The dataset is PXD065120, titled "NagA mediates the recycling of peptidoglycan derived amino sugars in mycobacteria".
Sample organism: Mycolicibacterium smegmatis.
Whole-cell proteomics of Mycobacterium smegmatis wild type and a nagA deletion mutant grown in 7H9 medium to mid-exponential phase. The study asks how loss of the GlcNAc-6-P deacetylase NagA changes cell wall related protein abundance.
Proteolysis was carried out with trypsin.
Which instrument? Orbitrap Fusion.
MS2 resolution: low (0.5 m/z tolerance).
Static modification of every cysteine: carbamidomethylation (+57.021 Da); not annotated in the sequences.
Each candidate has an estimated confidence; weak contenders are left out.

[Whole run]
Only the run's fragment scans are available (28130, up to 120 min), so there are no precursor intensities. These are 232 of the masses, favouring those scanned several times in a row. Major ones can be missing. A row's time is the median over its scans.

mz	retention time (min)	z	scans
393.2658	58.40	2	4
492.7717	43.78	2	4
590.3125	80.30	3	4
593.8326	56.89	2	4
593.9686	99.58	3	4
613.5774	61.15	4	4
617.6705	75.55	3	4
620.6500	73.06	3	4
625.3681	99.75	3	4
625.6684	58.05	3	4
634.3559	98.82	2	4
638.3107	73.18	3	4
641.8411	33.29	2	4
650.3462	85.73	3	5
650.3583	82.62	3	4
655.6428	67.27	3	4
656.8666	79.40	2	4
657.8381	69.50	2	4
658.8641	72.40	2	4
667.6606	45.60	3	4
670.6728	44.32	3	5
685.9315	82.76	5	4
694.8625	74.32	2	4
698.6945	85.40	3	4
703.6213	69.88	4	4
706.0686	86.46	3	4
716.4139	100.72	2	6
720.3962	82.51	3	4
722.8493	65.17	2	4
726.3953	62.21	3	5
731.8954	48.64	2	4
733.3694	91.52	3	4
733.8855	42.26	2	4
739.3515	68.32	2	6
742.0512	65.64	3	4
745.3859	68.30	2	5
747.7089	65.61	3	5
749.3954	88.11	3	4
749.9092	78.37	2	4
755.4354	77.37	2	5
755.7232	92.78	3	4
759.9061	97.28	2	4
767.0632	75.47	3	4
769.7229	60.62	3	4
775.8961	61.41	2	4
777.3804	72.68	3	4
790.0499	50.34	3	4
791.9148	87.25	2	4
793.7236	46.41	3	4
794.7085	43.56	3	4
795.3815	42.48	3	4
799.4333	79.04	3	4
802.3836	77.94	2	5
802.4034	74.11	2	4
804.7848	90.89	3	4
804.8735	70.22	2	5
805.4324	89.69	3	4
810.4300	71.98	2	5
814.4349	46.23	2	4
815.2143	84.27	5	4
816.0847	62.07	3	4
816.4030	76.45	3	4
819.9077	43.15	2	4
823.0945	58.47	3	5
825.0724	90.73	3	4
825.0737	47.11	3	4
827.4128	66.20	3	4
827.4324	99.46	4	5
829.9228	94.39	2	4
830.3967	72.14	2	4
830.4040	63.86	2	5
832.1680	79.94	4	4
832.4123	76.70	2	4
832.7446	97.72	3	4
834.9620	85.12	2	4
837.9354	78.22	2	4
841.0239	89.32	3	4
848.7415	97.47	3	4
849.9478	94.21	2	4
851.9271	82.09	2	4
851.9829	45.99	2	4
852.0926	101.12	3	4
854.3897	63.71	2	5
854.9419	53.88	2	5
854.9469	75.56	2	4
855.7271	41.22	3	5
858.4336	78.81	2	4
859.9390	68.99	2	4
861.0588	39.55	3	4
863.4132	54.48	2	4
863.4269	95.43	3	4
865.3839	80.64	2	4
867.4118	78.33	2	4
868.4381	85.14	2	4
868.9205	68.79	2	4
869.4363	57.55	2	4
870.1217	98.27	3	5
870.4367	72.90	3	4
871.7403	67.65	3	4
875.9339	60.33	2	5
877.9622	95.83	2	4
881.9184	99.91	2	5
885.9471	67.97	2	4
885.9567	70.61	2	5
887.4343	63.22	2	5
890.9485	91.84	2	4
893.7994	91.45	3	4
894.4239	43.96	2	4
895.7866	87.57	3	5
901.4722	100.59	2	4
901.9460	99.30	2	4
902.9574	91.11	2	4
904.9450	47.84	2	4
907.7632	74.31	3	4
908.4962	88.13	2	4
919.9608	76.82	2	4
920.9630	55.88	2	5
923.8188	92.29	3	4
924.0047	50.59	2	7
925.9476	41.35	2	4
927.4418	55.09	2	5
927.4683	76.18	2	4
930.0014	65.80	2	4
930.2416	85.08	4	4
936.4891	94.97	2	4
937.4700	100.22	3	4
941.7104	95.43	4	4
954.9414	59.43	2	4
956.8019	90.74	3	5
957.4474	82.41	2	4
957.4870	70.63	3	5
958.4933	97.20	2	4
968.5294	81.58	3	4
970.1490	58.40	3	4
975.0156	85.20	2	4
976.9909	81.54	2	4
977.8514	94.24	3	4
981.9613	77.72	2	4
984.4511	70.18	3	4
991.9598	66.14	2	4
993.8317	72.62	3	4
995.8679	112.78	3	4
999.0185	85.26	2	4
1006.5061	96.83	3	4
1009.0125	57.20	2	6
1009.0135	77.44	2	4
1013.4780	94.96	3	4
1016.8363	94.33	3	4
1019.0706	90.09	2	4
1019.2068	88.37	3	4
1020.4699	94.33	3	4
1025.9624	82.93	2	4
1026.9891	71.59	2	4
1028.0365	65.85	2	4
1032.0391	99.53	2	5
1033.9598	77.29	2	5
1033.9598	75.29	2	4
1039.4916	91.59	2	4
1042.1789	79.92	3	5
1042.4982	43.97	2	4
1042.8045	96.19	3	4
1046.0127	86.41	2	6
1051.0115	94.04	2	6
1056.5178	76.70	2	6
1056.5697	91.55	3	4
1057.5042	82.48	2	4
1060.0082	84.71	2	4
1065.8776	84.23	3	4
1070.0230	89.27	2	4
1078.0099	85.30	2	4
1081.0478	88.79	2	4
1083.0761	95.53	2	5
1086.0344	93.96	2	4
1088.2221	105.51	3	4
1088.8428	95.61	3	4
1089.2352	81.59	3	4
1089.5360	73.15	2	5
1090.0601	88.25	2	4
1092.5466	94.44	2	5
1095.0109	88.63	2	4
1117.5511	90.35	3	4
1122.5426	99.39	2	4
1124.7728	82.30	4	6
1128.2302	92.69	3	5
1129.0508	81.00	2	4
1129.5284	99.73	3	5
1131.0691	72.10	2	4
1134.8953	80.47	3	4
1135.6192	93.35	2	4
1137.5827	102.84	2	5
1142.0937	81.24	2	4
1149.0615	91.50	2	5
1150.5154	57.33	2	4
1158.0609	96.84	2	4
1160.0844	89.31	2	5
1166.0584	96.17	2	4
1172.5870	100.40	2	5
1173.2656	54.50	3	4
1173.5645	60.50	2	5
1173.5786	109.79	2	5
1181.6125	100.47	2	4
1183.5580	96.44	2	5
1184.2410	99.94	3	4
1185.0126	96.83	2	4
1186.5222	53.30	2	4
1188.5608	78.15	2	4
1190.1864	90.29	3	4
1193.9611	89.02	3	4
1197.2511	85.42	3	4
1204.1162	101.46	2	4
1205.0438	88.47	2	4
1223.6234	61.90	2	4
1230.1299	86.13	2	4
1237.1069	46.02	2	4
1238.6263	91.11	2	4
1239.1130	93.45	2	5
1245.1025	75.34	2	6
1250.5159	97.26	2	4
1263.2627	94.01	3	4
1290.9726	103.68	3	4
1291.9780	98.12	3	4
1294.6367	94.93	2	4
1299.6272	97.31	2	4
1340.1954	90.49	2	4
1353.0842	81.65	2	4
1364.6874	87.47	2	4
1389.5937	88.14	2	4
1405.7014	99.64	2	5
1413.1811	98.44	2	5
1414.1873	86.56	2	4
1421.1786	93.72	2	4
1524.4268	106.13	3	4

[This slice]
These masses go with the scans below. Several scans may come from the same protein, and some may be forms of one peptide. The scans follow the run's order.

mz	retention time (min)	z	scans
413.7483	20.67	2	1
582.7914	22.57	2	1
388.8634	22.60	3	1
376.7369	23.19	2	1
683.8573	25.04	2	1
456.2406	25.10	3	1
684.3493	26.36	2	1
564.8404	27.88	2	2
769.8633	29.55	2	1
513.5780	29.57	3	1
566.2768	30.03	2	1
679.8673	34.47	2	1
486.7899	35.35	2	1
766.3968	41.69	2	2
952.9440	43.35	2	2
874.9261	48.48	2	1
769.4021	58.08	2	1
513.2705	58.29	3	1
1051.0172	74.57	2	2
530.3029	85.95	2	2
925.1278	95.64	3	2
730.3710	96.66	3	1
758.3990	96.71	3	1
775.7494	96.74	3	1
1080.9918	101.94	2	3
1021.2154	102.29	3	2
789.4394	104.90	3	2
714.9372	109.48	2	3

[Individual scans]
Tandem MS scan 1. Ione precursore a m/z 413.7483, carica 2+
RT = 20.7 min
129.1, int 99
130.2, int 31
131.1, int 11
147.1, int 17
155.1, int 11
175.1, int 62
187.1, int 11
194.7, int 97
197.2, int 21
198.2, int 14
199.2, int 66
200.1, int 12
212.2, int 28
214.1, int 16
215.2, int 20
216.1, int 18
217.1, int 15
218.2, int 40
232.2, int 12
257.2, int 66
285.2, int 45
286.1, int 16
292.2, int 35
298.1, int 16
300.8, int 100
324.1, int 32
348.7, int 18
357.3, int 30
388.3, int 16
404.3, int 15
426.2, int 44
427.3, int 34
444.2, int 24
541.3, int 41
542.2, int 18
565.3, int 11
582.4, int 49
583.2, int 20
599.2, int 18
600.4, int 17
Putative peptide: ILPDGRR
Estimated confidence: speculative
Other contenders: IGDPRLR, speculative
Fragment ions (top candidate): 300.8 (y5(2+)) | 199.2 (a2) | 175.1 (y1) | 324.1 (b3) | 357.3 (y6(2+)) | 388.3 (y3)

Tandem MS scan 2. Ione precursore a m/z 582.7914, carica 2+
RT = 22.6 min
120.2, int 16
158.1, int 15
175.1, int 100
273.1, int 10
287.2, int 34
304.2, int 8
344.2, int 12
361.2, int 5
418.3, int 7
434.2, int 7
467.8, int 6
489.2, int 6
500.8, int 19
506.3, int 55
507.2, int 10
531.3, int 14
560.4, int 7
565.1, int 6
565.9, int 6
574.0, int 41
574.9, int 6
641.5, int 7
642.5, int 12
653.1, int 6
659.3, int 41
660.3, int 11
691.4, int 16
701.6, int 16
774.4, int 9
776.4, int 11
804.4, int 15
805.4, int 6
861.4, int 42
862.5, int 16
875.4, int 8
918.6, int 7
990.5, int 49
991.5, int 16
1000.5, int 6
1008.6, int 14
Putative peptide: FRSDQGLADR
Estimated confidence: firm
Fragment ions: 175.1 (y1) | 506.3 (b4) | 990.5 (b9) | 861.4 (y8) | 659.3 (y6) | 574.0 (precursor-H2O(2+)) | 287.2 (b2-NH3) | 991.5 (b9 iso1) | 691.4 (b6) | 862.5 (y8 iso1) | 804.4 (b7) | 158.1 (y1-NH3) | 531.3 (y5) | 344.2 (y3-NH3) | 660.3 (y6 iso1) | 776.4 (a7) | 507.2 (b4 iso1) | 273.1 (y2-NH3) | 774.4 (y7) | 875.4 (b8) | 304.2 (b2) | 641.5 (y6-H2O) | 1000.5 (y9-NH3) | 489.2 (b4-NH3) | 805.4 (b7 iso1) | 361.2 (y3)

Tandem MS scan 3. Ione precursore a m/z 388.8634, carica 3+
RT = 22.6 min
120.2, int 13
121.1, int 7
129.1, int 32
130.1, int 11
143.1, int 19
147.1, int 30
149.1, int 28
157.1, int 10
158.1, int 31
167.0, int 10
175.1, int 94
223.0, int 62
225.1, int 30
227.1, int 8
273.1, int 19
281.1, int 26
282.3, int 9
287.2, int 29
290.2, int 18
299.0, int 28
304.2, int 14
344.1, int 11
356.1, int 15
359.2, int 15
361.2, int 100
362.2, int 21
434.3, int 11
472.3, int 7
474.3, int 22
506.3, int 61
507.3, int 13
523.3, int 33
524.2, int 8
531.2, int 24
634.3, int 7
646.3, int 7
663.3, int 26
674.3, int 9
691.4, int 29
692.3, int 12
Same neutral mass as scan 2, in a different charge state and at about the same time. Shared peaks include that scan's b2, b4, b6, y1, y3 and y5.
Putative peptide: FRSDQGLADR
Estimated confidence: firm
Fragment ions: 361.2 (y3) | 175.1 (y1) | 506.3 (b4) | 158.1 (y1-NH3) | 287.2 (b2-NH3) | 691.4 (b6) | 531.2 (y5) | 474.3 (y4) | 362.2 (y3 iso1) | 273.1 (y2-NH3) | 290.2 (y2) | 304.2 (b2) | 507.3 (b4 iso1) | 692.3 (b6 iso1) | 344.1 (y3-NH3) | 157.1 (y1-H2O) | 634.3 (b5)

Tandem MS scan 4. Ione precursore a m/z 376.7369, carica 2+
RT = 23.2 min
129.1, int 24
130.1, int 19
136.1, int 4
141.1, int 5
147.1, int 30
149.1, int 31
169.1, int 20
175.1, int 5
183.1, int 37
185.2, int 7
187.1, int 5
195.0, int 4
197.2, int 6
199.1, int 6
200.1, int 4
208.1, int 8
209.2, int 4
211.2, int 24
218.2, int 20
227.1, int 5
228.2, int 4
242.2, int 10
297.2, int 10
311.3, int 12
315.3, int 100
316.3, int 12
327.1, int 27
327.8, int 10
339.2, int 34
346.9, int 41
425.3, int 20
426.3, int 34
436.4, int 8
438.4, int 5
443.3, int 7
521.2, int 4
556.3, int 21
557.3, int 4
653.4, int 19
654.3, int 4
Putative peptide: VPLQPAK
Estimated confidence: firm
Fragment ions: 315.3 (y3) | 426.3 (y4-NH3) | 147.1 (y1) | 129.1 (y1-H2O) | 556.3 (y5) | 218.2 (y2) | 425.3 (y4-H2O) | 169.1 (a2) | 653.4 (y6) | 297.2 (y3-H2O) | 443.3 (y4) | 197.2 (b2) | 438.4 (b4) | 654.3 (y6 iso1) | 557.3 (y5 iso1)

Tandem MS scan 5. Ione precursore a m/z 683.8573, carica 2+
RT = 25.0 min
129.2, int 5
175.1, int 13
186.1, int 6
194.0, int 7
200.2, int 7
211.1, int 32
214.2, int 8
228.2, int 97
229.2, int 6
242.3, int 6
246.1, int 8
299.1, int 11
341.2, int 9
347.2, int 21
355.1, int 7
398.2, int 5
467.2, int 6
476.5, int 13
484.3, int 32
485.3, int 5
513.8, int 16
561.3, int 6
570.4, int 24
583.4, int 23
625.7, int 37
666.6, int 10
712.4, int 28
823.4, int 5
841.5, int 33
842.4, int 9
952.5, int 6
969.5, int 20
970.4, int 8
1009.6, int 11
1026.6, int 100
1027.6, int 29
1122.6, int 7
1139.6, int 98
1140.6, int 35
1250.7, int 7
Putative peptide: VQLGQEEVHTAR
Estimated confidence: firm
Fragment ions: 1026.6 (y9) | 1139.6 (y10) | 228.2 (b2) | 1140.6 (y10 iso1) | 841.5 (y7) | 484.3 (y4) | 211.1 (b2-NH3) | 1027.6 (y9 iso1) | 712.4 (y6) | 570.4 (y10(2+)) | 583.4 (y5) | 347.2 (y3) | 969.5 (y8) | 513.8 (y9(2+)) | 476.5 (y8-H2O(2+)) | 175.1 (y1) | 341.2 (b3) | 842.4 (y7 iso1) | 246.1 (y2) | 970.4 (y8 iso1) | 200.2 (a2) | 1122.6 (y10-NH3) | 1250.7 (y11-NH3) | 952.5 (y8-NH3) | 467.2 (y4-NH3) | 823.4 (y7-H2O) | 398.2 (b4)

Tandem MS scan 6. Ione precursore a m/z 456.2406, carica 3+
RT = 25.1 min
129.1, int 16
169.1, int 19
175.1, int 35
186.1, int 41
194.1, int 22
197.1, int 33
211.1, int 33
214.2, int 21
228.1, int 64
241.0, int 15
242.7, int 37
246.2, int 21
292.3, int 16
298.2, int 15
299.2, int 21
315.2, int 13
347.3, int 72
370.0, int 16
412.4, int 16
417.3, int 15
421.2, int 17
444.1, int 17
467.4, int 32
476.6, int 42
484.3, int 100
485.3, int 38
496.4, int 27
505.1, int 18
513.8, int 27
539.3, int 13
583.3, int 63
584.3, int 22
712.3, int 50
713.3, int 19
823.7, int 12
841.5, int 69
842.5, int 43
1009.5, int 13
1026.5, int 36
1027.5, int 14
The same neutral mass as scan 5, at another charge and at about the same time. Shared peaks include that scan's y2, y3, y4, y5, y6, y7, y9 and y9(2+).
Putative peptide: VQLGQEEVHTAR
Estimated confidence: firm
Fragment ions: 484.3 (y4) | 347.3 (y3) | 841.5 (y7) | 228.1 (b2) | 583.3 (y5) | 712.3 (y6) | 842.5 (y7 iso1) | 242.7 (y4(2+)) | 1026.5 (y9) | 175.1 (y1) | 211.1 (b2-NH3) | 513.8 (y9(2+)) | 584.3 (y5 iso1) | 246.2 (y2) | 713.3 (y6 iso1) | 421.2 (y7(2+)) | 412.4 (y7-H2O(2+)) | 292.3 (y5(2+)) | 1027.5 (y9 iso1) | 1009.5 (y9-NH3)

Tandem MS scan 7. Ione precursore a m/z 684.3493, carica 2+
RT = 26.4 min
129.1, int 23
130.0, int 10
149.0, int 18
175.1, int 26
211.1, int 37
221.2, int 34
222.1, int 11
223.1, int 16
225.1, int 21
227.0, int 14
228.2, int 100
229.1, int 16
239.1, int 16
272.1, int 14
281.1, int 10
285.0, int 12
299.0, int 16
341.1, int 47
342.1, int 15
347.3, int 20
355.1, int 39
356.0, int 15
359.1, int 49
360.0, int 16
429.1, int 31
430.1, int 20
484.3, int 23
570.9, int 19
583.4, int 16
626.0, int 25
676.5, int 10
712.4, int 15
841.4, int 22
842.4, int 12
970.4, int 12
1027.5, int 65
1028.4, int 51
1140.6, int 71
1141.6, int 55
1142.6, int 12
Compared with scan 5, the neutral mass is about 0.98 Da heavier. Shared peaks include that scan's b3, y1, y3, y4, y5, y6, y7 and y10(2+).
Putative peptide: VQLGQ[+0.9840]EEVHTAR
Estimated confidence: good
Fragment ions: 228.2 (b2) | 1140.6 (y10) | 1027.5 (y9) | 1141.6 (y10 iso1) | 1028.4 (y9 iso1) | 341.1 (b3) | 211.1 (b2-NH3) | 175.1 (y1) | 626.0 (y11-H2O(2+)) | 484.3 (y4) | 841.4 (y7) | 347.3 (y3) | 570.9 (y10(2+)) | 583.4 (y5) | 712.4 (y6) | 842.4 (y7 iso1) | 970.4 (y8)

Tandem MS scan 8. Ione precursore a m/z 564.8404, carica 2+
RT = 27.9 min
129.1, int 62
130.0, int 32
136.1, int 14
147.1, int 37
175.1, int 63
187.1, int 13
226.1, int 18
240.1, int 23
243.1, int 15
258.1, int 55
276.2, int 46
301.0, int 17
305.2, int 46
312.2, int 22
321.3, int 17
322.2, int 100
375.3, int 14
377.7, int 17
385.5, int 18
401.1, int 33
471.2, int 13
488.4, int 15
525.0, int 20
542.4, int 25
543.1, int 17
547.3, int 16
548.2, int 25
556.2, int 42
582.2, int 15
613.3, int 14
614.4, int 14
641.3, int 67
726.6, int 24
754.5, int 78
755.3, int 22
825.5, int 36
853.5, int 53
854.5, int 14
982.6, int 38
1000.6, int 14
Putative peptide: RGVGATVLVEK
Estimated confidence: firm
Fragment ions: 754.5 (b8) | 641.3 (b7) | 129.1 (a1) | 258.1 (y2-H2O) | 853.5 (b9) | 276.2 (y2) | 556.2 (precursor-H2O(2+)) | 982.6 (b10) | 147.1 (y1) | 542.4 (b6) | 755.3 (b8 iso1) | 321.3 (b7(2+)) | 377.7 (b8(2+)) | 488.4 (y4) | 375.3 (y3) | 854.5 (b9 iso1) | 471.2 (y4-NH3)

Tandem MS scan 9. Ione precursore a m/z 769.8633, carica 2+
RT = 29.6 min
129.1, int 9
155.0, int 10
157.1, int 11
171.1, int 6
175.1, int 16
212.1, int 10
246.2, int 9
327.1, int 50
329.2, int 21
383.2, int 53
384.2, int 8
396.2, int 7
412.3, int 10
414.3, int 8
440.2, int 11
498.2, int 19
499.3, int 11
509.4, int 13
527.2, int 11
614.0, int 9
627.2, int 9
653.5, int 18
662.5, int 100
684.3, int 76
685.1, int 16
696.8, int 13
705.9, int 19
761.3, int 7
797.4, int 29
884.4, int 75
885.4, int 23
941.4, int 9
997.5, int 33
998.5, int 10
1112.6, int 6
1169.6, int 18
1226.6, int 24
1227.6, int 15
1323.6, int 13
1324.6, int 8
Putative peptide: GASPGGDLSIGEDHAR
Estimated confidence: firm
Fragment ions: 662.5 (y13(2+)) | 684.3 (y6) | 884.4 (y8) | 383.2 (y3) | 997.5 (y9) | 797.4 (y7) | 1226.6 (y12) | 885.4 (y8 iso1) | 498.2 (y4) | 705.9 (y14(2+)) | 653.5 (y13-H2O(2+)) | 1169.6 (y11) | 685.1 (y6 iso1) | 175.1 (y1) | 1227.6 (y12 iso1) | 696.8 (y14-H2O(2+)) | 1323.6 (y13) | 157.1 (y1-H2O) | 998.5 (y9 iso1) | 614.0 (y12(2+)) | 246.2 (y2) | 627.2 (y5) | 129.1 (b2) | 1324.6 (y13 iso1) | 384.2 (y3 iso1) | 1112.6 (y10)

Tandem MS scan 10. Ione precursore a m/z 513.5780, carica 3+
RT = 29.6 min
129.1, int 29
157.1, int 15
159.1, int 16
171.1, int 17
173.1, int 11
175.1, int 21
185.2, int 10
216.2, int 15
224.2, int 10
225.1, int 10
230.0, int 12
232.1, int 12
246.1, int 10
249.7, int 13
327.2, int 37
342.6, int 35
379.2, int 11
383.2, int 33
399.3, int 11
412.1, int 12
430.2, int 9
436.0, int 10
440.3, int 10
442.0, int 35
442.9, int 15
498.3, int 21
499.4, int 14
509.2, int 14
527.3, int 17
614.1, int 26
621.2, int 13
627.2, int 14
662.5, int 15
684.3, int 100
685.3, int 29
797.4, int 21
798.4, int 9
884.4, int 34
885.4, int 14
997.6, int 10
Same neutral mass as scan 9, at another charge and at about the same time. Recurring here: scan 9's y4, y5, y6, y7, y8, y9, y12(2+) and y13(2+).
Putative peptide: GASPGGDLSIGEDHAR
Estimated confidence: firm
Fragment ions: 684.3 (y6) | 442.0 (y13(3+)) | 342.6 (y6(2+)) | 884.4 (y8) | 383.2 (y3) | 129.1 (b2) | 685.3 (y6 iso1) | 614.1 (y12(2+)) | 498.3 (y4) | 175.1 (y1) | 797.4 (y7) | 662.5 (y13(2+)) | 157.1 (y1-H2O or b4(2+)) | 216.2 (b3) | 885.4 (y8 iso1) | 627.2 (y5) | 249.7 (y4(2+)) | 399.3 (y7(2+)) | 246.1 (y2) | 997.6 (y9) | 798.4 (y7 iso1)

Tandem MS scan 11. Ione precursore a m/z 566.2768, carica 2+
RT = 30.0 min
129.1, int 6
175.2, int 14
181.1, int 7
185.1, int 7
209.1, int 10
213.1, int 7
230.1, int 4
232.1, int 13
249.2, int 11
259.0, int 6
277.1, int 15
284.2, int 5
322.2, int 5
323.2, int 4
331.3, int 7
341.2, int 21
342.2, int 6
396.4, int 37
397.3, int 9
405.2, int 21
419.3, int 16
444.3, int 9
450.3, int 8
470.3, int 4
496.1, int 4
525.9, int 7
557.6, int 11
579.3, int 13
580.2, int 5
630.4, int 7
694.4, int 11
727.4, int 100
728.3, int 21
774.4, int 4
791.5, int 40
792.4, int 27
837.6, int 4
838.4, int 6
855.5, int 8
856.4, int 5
Putative peptide: M[+15.9949]EQPGELVGR
Estimated confidence: firm
Fragment ions: 727.4 (y7) | 728.3 (y7 iso1) | 405.2 (b3) | 419.3 (y8-H2O(2+)) | 277.1 (b2) | 175.2 (y1) | 232.1 (y2) | 249.2 (a2) | 557.6 (precursor-H2O(2+)) | 444.3 (y4) | 855.5 (y8) | 331.3 (y3) | 630.4 (y6) | 838.4 (y8-NH3) | 259.0 (b2-H2O) | 856.4 (y8 iso1) | 837.6 (y8-H2O)

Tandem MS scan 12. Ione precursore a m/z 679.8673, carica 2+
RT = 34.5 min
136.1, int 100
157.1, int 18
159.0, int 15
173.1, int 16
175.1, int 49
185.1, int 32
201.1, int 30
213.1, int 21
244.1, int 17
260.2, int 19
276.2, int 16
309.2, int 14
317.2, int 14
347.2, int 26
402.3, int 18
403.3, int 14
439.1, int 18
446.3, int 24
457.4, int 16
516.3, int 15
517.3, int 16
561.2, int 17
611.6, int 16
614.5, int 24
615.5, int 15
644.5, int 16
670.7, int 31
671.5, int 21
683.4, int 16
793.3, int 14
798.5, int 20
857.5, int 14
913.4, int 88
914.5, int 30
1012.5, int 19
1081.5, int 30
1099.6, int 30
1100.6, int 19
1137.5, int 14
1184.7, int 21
Putative peptide: SSARPALDDVSLK
Estimated confidence: firm
Fragment ions: 913.4 (b9) | 175.1 (b2) | 670.7 (precursor-H2O(2+)) | 914.5 (b9 iso1) | 1081.5 (b11-H2O) | 1099.6 (b11) | 347.2 (y3) | 446.3 (y4) | 1184.7 (y11) | 798.5 (b8) | 1100.6 (b11 iso1) | 260.2 (y2) | 1012.5 (b10) | 157.1 (b2-H2O) | 402.3 (b4) | 457.4 (b9(2+)) | 683.4 (b7)

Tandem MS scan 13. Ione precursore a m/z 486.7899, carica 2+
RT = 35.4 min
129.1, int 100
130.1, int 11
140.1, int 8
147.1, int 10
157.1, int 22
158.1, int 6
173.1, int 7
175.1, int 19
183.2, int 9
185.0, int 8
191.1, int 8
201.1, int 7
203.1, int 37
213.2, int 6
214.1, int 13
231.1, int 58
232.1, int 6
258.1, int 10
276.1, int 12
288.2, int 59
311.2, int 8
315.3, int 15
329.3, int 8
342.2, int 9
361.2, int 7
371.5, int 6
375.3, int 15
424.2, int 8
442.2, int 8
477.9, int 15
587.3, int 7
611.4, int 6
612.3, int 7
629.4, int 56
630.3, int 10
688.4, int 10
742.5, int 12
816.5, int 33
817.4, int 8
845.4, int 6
Against scan 8, this peptide measures about 156.10 Da lighter. Recurring here: that scan's y1, y2 and y3.
Putative peptide: GVGATVLVEK
Estimated confidence: firm
Fragment ions: 129.1 (a2) | 816.5 (y8) | 157.1 (b2) | 477.9 (precursor-H2O(2+)) | 375.3 (y3) | 214.1 (b3) | 276.1 (y2) | 742.5 (y7-NH3) | 688.4 (y6) | 147.1 (y1) | 258.1 (y2-H2O) | 817.4 (y8 iso1) | 140.1 (b2-NH3) | 587.3 (y5)

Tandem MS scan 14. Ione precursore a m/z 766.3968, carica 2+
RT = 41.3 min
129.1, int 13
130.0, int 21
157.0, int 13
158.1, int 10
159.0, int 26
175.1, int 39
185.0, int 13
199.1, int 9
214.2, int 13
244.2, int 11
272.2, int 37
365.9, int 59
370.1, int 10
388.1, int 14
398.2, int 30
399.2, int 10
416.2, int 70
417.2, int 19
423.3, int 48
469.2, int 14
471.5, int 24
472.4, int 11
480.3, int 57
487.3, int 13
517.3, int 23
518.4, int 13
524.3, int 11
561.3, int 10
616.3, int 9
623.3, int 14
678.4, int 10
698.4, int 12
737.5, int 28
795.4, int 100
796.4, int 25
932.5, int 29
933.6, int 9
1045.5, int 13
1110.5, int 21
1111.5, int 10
Putative peptide: NGDTVIHPPSLEPR
Estimated confidence: firm
Fragment ions: 795.4 (y7) | 175.1 (y1) | 272.2 (y2) | 398.2 (y7(2+)) | 932.5 (y8) | 737.5 (b7) | 796.4 (y7 iso1) | 623.3 (y11(2+)) | 388.1 (b4) | 469.2 (b5-H2O) | 487.3 (b5) | 1045.5 (y9) | 698.4 (y6) | 370.1 (b4-H2O) | 933.6 (y8 iso1)

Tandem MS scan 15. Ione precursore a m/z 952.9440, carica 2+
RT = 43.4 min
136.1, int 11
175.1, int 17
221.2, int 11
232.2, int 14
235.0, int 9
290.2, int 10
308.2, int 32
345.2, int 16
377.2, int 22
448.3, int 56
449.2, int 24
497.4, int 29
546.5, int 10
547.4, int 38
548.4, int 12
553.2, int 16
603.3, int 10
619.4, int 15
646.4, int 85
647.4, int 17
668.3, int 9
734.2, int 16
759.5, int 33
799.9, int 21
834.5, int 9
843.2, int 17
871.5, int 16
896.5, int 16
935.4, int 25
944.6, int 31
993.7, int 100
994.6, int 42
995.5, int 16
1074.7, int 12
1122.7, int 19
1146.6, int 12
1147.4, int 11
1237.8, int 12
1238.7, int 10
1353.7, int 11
Putative peptide: YGSMNDDEPHIVVATTR
Estimated confidence: firm
Fragment ions: 993.7 (y9) | 646.4 (y6) | 448.3 (y4) | 994.6 (y9 iso1) | 547.4 (y5) | 759.5 (y7) | 308.2 (b3) | 497.4 (y9(2+)) | 377.2 (y3) | 1122.7 (y10) | 175.1 (y1) | 647.4 (y6 iso1) | 843.2 (y15(2+)) | 896.5 (y8) | 734.2 (y13(2+)) | 871.5 (y16(2+)) | 553.2 (b5) | 619.4 (y11(2+)) | 548.4 (y5 iso1) | 1237.8 (y11) | 221.2 (b2) | 290.2 (b3-H2O) | 1238.7 (y11 iso1) | 668.3 (b6)

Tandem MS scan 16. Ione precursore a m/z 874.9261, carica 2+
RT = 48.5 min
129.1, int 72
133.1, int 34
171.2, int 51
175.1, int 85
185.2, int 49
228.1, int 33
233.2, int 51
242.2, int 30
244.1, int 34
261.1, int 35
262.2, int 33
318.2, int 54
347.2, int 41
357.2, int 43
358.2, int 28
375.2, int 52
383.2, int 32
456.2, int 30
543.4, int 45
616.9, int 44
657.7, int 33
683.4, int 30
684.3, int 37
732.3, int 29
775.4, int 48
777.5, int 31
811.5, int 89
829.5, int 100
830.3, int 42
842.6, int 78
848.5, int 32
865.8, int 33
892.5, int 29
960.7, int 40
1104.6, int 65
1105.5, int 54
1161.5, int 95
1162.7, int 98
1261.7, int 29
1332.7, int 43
Putative peptide: IFGVASETDPQETQAR
Estimated confidence: good
Fragment ions: 829.5 (y7) | 175.1 (y1) | 318.2 (b3) | 233.2 (a2) | 1332.7 (y12) | 830.3 (y7 iso1) | 261.1 (b2) | 228.1 (y2-H2O) | 865.8 (precursor-H2O(2+)) | 892.5 (a9) | 732.3 (y6) | 1261.7 (y11)

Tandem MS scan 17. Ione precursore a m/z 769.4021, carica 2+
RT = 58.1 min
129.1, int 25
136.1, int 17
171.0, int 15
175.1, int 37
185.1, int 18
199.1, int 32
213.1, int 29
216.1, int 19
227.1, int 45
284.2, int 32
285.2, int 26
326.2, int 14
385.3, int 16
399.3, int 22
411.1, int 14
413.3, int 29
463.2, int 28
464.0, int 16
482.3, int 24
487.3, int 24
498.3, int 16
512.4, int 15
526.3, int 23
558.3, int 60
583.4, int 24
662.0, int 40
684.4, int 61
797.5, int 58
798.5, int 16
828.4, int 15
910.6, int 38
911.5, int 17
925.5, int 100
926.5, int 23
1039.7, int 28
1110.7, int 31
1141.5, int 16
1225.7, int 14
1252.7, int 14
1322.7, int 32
Putative peptide: TNPDAELITAISHR
Estimated confidence: firm
Fragment ions: 684.4 (y6) | 797.5 (y7) | 662.0 (y12(2+)) | 910.6 (y8) | 175.1 (y1) | 199.1 (b2-NH3) | 1322.7 (y12) | 1110.7 (y10) | 1039.7 (y9) | 583.4 (y5) | 482.3 (b5-NH3) | 399.3 (y3) | 216.1 (b2) | 911.5 (y8 iso1) | 798.5 (y7 iso1) | 512.4 (y4) | 1225.7 (y11) | 411.1 (b4-NH3)

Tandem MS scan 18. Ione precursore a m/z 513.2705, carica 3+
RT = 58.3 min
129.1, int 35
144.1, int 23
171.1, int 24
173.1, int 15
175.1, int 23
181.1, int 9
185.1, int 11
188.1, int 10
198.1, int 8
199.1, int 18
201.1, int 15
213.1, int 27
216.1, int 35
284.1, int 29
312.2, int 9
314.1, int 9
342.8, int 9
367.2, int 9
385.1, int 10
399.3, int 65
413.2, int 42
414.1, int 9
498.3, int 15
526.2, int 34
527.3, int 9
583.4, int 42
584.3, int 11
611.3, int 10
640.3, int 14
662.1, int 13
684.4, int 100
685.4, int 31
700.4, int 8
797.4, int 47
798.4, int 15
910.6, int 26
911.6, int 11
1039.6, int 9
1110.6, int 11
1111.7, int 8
The same neutral mass as scan 17, in a different charge state and at about the same time. The peaks in common include that scan's y3, y5, y6, y7, y8, y9, y10 and y12(2+).
Putative peptide: TNPDAELITAISHR
Estimated confidence: firm
Fragment ions: 684.4 (y6) | 399.3 (y3) | 797.4 (y7) | 583.4 (y5) | 216.1 (b2) | 685.4 (y6 iso1) | 910.6 (y8) | 175.1 (y1) | 199.1 (b2-NH3) | 798.4 (y7 iso1) | 662.1 (y12(2+)) | 911.6 (y8 iso1) | 1110.6 (y10) | 584.3 (y5 iso1) | 188.1 (a2) | 611.3 (b6-NH3) | 342.8 (y6(2+)) | 312.2 (y2) | 1039.6 (y9) | 1111.7 (y10 iso1) | 198.1 (b2-H2O)

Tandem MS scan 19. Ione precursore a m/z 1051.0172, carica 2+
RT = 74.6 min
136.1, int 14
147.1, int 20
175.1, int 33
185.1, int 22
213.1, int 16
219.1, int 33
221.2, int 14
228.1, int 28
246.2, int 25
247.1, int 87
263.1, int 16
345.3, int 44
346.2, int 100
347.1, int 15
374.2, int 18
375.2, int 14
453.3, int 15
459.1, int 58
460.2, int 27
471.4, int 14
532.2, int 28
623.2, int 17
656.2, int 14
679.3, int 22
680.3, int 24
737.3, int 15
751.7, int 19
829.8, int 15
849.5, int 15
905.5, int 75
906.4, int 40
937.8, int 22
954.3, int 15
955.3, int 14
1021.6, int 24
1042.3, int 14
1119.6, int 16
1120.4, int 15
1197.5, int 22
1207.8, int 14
Putative peptide: DMVIVADTHVDPEFGTGAVK
Estimated confidence: firm
Fragment ions: 346.2 (b3) | 247.1 (b2) | 905.5 (y9) | 459.1 (b4) | 906.4 (y9 iso1) | 219.1 (a2) | 228.1 (y2-H2O) | 532.2 (y6) | 246.2 (y2) | 679.3 (y7 or y13(2+)) | 147.1 (y1) | 374.2 (y4) | 1119.6 (y11) | 1042.3 (precursor-H2O(2+))

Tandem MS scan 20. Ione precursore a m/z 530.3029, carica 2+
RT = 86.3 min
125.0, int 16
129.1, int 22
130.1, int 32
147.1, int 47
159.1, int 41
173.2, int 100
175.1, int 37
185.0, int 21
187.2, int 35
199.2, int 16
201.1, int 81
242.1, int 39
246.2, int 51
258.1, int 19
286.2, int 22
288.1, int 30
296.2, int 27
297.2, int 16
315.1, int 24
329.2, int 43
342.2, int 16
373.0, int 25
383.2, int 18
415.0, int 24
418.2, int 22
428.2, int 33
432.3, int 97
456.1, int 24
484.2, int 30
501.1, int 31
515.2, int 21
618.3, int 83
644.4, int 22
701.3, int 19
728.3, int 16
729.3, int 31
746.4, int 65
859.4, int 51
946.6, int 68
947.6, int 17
Putative peptide: LSLQWWVK
Estimated confidence: firm
Fragment ions: 173.2 (a2) | 432.3 (y3) | 618.3 (y4) | 201.1 (b2) | 946.6 (y7) | 746.4 (y5) | 246.2 (y2) | 859.4 (y6) | 147.1 (y1) | 159.1 (imm W) | 130.1 (y1-NH3) | 296.2 (b3-H2O) | 129.1 (y1-H2O) | 286.2 (a3) | 947.6 (y7 iso1)

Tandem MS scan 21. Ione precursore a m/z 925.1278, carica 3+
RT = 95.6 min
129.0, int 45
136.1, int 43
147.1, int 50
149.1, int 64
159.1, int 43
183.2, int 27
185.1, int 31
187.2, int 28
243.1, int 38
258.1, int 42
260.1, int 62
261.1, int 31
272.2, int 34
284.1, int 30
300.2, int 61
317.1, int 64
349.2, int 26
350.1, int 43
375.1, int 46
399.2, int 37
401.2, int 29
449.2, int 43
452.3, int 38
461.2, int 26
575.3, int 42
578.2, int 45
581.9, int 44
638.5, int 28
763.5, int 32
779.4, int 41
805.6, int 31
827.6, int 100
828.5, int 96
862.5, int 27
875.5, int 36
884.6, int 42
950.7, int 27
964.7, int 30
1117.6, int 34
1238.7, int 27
Putative peptide: MQGYEVLWLPGMDHAGIATQTVVEK
Estimated confidence: good
Fragment ions: 827.6 (y16(2+)) | 317.1 (b3) | 260.1 (b2) | 147.1 (y1) | 375.1 (y3) | 129.0 (y1-H2O) | 136.1 (imm Y) | 159.1 (imm W) | 575.3 (y5) | 243.1 (b2-NH3) | 875.5 (y8)

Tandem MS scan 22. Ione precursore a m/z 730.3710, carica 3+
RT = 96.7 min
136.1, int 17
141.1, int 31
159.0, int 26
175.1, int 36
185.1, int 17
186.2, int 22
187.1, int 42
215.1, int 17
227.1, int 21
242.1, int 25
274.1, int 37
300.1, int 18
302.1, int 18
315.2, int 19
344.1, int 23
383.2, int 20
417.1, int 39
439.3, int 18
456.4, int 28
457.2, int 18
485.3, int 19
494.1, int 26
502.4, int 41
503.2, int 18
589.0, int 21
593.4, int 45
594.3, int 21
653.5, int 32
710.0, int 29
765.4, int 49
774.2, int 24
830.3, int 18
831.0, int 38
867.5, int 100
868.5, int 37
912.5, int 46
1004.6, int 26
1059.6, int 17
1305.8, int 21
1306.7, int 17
Putative peptide: ADDDLLQLWDHPVNTPALR
Estimated confidence: firm
Fragment ions: 867.5 (y8) | 593.4 (b10(2+)) | 187.1 (b2) | 417.1 (b4) | 831.0 (y14(2+)) | 868.5 (y8 iso1) | 274.1 (a3) | 175.1 (y1) | 653.5 (y11(2+)) | 710.0 (y12(2+)) | 456.4 (y4) | 159.0 (imm W) | 1004.6 (y9) | 774.2 (y13(2+)) | 1305.8 (y11) | 439.3 (y4-NH3) | 302.1 (b3) | 1059.6 (y18(2+)) | 1306.7 (y11 iso1)

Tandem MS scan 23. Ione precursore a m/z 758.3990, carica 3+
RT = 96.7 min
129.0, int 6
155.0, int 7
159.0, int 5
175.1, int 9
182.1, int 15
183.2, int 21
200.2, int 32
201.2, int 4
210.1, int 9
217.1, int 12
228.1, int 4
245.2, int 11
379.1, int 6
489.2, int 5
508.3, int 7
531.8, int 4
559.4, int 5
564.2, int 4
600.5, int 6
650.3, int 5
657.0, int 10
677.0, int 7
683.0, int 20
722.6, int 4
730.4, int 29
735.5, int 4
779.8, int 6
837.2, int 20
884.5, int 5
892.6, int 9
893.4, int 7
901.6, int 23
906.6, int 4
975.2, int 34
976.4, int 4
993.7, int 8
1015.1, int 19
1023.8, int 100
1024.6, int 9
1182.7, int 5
Putative peptide: QVPFENVFLHGLIRDEFGR
Estimated confidence: firm
Fragment ions: 1023.8 (y17(2+)) | 975.2 (y16(2+)) | 200.2 (a2) | 730.4 (y12(2+)) | 901.6 (y15(2+)) | 837.2 (y14(2+)) | 657.0 (y11(2+)) | 892.6 (y7 or y15-H2O(2+)) | 175.1 (y1) | 210.1 (b2-H2O) | 508.3 (y4) | 379.1 (y3) | 779.8 (y13(2+)) | 600.5 (y10(2+)) | 1182.7 (y10-NH3) | 228.1 (b2) | 531.8 (y9(2+))

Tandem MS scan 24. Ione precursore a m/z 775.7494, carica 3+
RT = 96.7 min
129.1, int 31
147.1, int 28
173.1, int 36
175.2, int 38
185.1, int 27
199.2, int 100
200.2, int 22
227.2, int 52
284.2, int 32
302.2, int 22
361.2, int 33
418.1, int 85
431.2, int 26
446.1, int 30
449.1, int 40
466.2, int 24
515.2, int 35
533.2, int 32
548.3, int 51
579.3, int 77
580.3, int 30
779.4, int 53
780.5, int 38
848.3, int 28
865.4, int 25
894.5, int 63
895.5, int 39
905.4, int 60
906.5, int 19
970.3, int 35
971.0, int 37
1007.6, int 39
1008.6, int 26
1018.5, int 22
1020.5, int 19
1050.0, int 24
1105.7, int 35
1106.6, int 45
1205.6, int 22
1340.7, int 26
Putative peptide: ILTAEEAKEYGIIDTVLQYR
Estimated confidence: firm
Fragment ions: 199.2 (a2) | 579.3 (y4) | 894.5 (y7) | 779.4 (y6) | 227.2 (b2) | 1106.6 (y19(2+)) | 1007.6 (y8) | 895.5 (y7 iso1) | 175.2 (y1) | 580.3 (y4 iso1) | 1340.7 (y11) | 1008.6 (y8 iso1) | 865.4 (b16-H2O(2+) or b16-NH3(2+)) | 466.2 (y3) | 1050.0 (y18(2+)) | 1205.6 (b11)

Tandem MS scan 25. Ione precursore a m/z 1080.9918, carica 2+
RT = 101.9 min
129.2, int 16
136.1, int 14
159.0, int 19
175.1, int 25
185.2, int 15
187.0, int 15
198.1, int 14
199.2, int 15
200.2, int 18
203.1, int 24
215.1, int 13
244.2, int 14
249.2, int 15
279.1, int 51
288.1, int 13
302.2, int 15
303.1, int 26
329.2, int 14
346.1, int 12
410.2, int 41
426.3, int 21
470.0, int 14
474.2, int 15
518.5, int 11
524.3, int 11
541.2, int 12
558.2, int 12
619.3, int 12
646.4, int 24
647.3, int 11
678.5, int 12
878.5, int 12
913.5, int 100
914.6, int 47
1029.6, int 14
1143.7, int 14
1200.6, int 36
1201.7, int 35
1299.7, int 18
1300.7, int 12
Putative peptide: M[+15.9949]MMFGTFVGDDPAVTLEGAR
Estimated confidence: tentative
Other contenders: MM[+15.9949]MFGTFVGDDPAVTLEGAR, tentative
Fragment ions (top candidate): 913.5 (y9) | 279.1 (b2) | 914.6 (y9 iso1) | 410.2 (b3) | 1200.6 (y12) | 303.1 (y3) | 175.1 (y1) | 646.4 (y6) | 1299.7 (y13) | 1143.7 (y11) | 1300.7 (y13 iso1) | 647.3 (y6 iso1)

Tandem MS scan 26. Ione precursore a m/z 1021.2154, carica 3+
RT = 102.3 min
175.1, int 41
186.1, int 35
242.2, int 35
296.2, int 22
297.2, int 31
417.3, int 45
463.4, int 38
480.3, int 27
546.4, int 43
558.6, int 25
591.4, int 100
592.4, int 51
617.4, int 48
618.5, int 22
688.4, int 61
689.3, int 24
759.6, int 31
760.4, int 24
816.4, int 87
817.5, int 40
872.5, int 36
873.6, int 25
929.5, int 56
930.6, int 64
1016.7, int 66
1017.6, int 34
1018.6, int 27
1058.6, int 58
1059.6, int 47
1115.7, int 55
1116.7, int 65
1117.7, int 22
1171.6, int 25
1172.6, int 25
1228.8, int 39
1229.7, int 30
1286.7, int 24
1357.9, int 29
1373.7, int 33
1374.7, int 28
Putative peptide: VLIHQPALSGVIQGQFSDLEIQAAEIER
Estimated confidence: firm
Fragment ions: 591.4 (b5) | 816.4 (y7) | 1016.7 (b10) | 688.4 (y6) | 1058.6 (y9) | 929.5 (y8) | 1115.7 (b11) | 592.4 (b5 iso1) | 617.4 (y5) | 1059.6 (y9 iso1) | 417.3 (y3) | 546.4 (y4) | 175.1 (y1) | 817.5 (y7 iso1) | 1228.8 (b12) | 463.4 (b4) | 872.5 (b8) | 1017.6 (b10 iso1) | 1373.7 (y12) | 759.6 (b7) | 1229.7 (b12 iso1) | 1374.7 (y12 iso1) | 480.3 (b9(2+)) | 873.6 (b8 iso1) | 558.6 (b11(2+)) | 1171.6 (y10) | 689.3 (y6 iso1) | 1286.7 (y11) | 296.2 (b5(2+)) | 618.5 (y5 iso1)

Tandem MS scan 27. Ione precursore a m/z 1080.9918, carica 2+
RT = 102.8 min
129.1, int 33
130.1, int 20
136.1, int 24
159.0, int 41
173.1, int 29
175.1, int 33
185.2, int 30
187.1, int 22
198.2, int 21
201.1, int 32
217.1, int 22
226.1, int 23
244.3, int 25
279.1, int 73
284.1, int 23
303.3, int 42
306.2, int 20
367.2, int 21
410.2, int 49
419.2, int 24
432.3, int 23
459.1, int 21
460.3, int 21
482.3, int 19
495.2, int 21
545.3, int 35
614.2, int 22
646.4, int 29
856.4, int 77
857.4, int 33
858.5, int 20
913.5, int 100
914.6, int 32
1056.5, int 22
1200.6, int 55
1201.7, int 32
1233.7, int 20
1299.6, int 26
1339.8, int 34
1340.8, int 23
Putative peptide: M[+15.9949]MMFGTFVGDDPAVTLEGAR
Estimated confidence: tentative
Other contenders: MM[+15.9949]MFGTFVGDDPAVTLEGAR, speculative
Fragment ions (top candidate): 913.5 (y9) | 279.1 (b2) | 1200.6 (y12) | 410.2 (b3) | 303.3 (y3) | 545.3 (y5) | 175.1 (y1) | 914.6 (y9 iso1) | 1201.7 (y12 iso1) | 646.4 (y6) | 1299.6 (y13) | 432.3 (y4) | 614.2 (b5)

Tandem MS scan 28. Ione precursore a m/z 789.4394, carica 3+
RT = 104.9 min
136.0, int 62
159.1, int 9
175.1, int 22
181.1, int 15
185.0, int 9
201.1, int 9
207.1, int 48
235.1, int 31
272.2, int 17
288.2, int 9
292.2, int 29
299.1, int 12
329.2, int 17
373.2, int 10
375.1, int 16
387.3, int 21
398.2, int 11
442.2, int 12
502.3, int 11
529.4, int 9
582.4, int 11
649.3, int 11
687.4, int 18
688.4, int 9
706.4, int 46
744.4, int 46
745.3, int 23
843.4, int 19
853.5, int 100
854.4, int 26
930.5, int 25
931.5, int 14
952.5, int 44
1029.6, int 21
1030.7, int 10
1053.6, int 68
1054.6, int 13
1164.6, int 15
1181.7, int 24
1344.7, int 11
Putative peptide: NALNTAVIGGVDLVVSVGGTGVTPR
Estimated confidence: good
Fragment ions: 207.1 (b4(2+)) | 744.4 (y8) | 930.5 (y10) | 745.3 (y8 iso1) | 175.1 (y1) | 1029.6 (y11) | 843.4 (y9) | 687.4 (y7) | 272.2 (y2) | 931.5 (y10 iso1) | 299.1 (b3) | 1030.7 (y11 iso1) | 373.2 (y3) | 688.4 (y7 iso1) | 529.4 (y5)

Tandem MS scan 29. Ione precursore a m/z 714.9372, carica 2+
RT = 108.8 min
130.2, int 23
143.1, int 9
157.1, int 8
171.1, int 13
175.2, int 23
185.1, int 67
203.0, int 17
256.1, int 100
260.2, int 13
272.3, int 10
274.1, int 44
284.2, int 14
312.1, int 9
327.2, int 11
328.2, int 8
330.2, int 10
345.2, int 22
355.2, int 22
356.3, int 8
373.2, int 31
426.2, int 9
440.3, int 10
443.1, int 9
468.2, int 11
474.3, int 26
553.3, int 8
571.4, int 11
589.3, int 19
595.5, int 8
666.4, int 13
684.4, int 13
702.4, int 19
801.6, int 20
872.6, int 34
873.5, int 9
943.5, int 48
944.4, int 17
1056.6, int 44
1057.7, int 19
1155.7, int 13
Putative peptide: TTAVLAAVLDTLLK
Estimated confidence: firm
Fragment ions: 256.1 (b3-H2O) | 185.1 (b2-H2O) | 943.5 (y9) | 274.1 (b3) | 1056.6 (y10) | 872.6 (y8) | 373.2 (b4) | 474.3 (y4) | 130.2 (y1-NH3) | 175.2 (a2) | 355.2 (y3-H2O or b4-H2O) | 345.2 (a4) | 801.6 (y7) | 702.4 (y6) | 589.3 (y5) | 1057.7 (y10 iso1) | 944.4 (y9 iso1) | 203.0 (b2) | 684.4 (y6-H2O) | 260.2 (y2) | 1155.7 (y11) | 468.2 (b5-H2O) | 571.4 (y5-H2O) | 873.5 (y8 iso1)

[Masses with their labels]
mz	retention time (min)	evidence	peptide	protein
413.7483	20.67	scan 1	ILPDGRR (only a guess)	Acyl-CoA dehydrogenase (A0QS85), if the peptide is right
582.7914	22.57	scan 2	FRSDQGLADR	valS
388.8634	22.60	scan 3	FRSDQGLADR	valS
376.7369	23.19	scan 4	VPLQPAK	phosphoenolpyruvate--glycerone phosphotransferase (I7G5S2)
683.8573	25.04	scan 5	VQLGQEEVHTAR	valS
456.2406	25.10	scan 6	VQLGQEEVHTAR	valS
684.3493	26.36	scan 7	VQLGQ[+0.9840]EEVHTAR	valS
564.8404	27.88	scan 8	RGVGATVLVEK	phosphoenolpyruvate--glycerone phosphotransferase (I7G5S2)
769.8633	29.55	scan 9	GASPGGDLSIGEDHAR	valS
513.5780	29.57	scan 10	GASPGGDLSIGEDHAR	valS
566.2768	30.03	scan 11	M[+15.9949]EQPGELVGR	Molybdopterin biosynthesis protein (A0R3I5)
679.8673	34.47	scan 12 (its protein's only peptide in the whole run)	SSARPALDDVSLK	ftsE (rests on one peptide)
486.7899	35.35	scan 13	GVGATVLVEK	phosphoenolpyruvate--glycerone phosphotransferase (I7G5S2)
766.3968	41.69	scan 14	NGDTVIHPPSLEPR	valS
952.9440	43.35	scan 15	YGSMNDDEPHIVVATTR	valS
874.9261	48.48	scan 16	IFGVASETDPQETQAR	Fe-dependent alcohol dehydrogenase (A0QWN6)
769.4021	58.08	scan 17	TNPDAELITAISHR	pyrH
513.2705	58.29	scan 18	TNPDAELITAISHR	pyrH
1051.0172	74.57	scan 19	DMVIVADTHVDPEFGTGAVK	valS
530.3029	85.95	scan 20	LSLQWWVK	valS
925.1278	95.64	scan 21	MQGYEVLWLPGMDHAGIATQTVVEK	valS
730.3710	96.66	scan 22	ADDDLLQLWDHPVNTPALR	phosphoenolpyruvate--glycerone phosphotransferase (I7G5S2)
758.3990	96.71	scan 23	QVPFENVFLHGLIRDEFGR	valS
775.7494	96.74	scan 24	ILTAEEAKEYGIIDTVLQYR	clpP
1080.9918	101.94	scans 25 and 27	M[+15.9949]MMFGTFVGDDPAVTLEGAR (site uncertain)	valS
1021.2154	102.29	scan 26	VLIHQPALSGVIQGQFSDLEIQAAEIER	clpP
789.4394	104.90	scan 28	NALNTAVIGGVDLVVSVGGTGVTPR	Molybdopterin biosynthesis protein (A0R3I5)
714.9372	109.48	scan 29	TTAVLAAVLDTLLK	valS

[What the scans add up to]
- Scans 2, 3, 5, 6, 7, 9, 10, 14, 15, 19, 20, 21, 23, 25, 27 and 29: 11 peptides of Valine--tRNA ligase (valS, I7G5N8). These scans cover residues 79-103, 212-228, 263-282, 366-373, 387-400, 499-518, 521-539, 570-585, 669-694 and 751-760 of its 872 residues.
- Scans 4, 8, 13 and 22: 4 peptides of phosphoenolpyruvate--glycerone phosphotransferase (MSMEI_2075, I7G5S2). These scans cover residues 148-158, 226-232 and 311-329 of its 332 residues.
- Scans 11 and 28: 2 peptides of Molybdopterin biosynthesis protein (MSMEG_5485, A0R3I5). These scans cover residues 15-24 and 72-96 of its 178 residues.
- Scans 24 and 26: 2 peptides of ATP-dependent Clp protease proteolytic subunit (clpP, I7GDX1). These scans cover residues 136-163 and 192-211 of its 218 residues.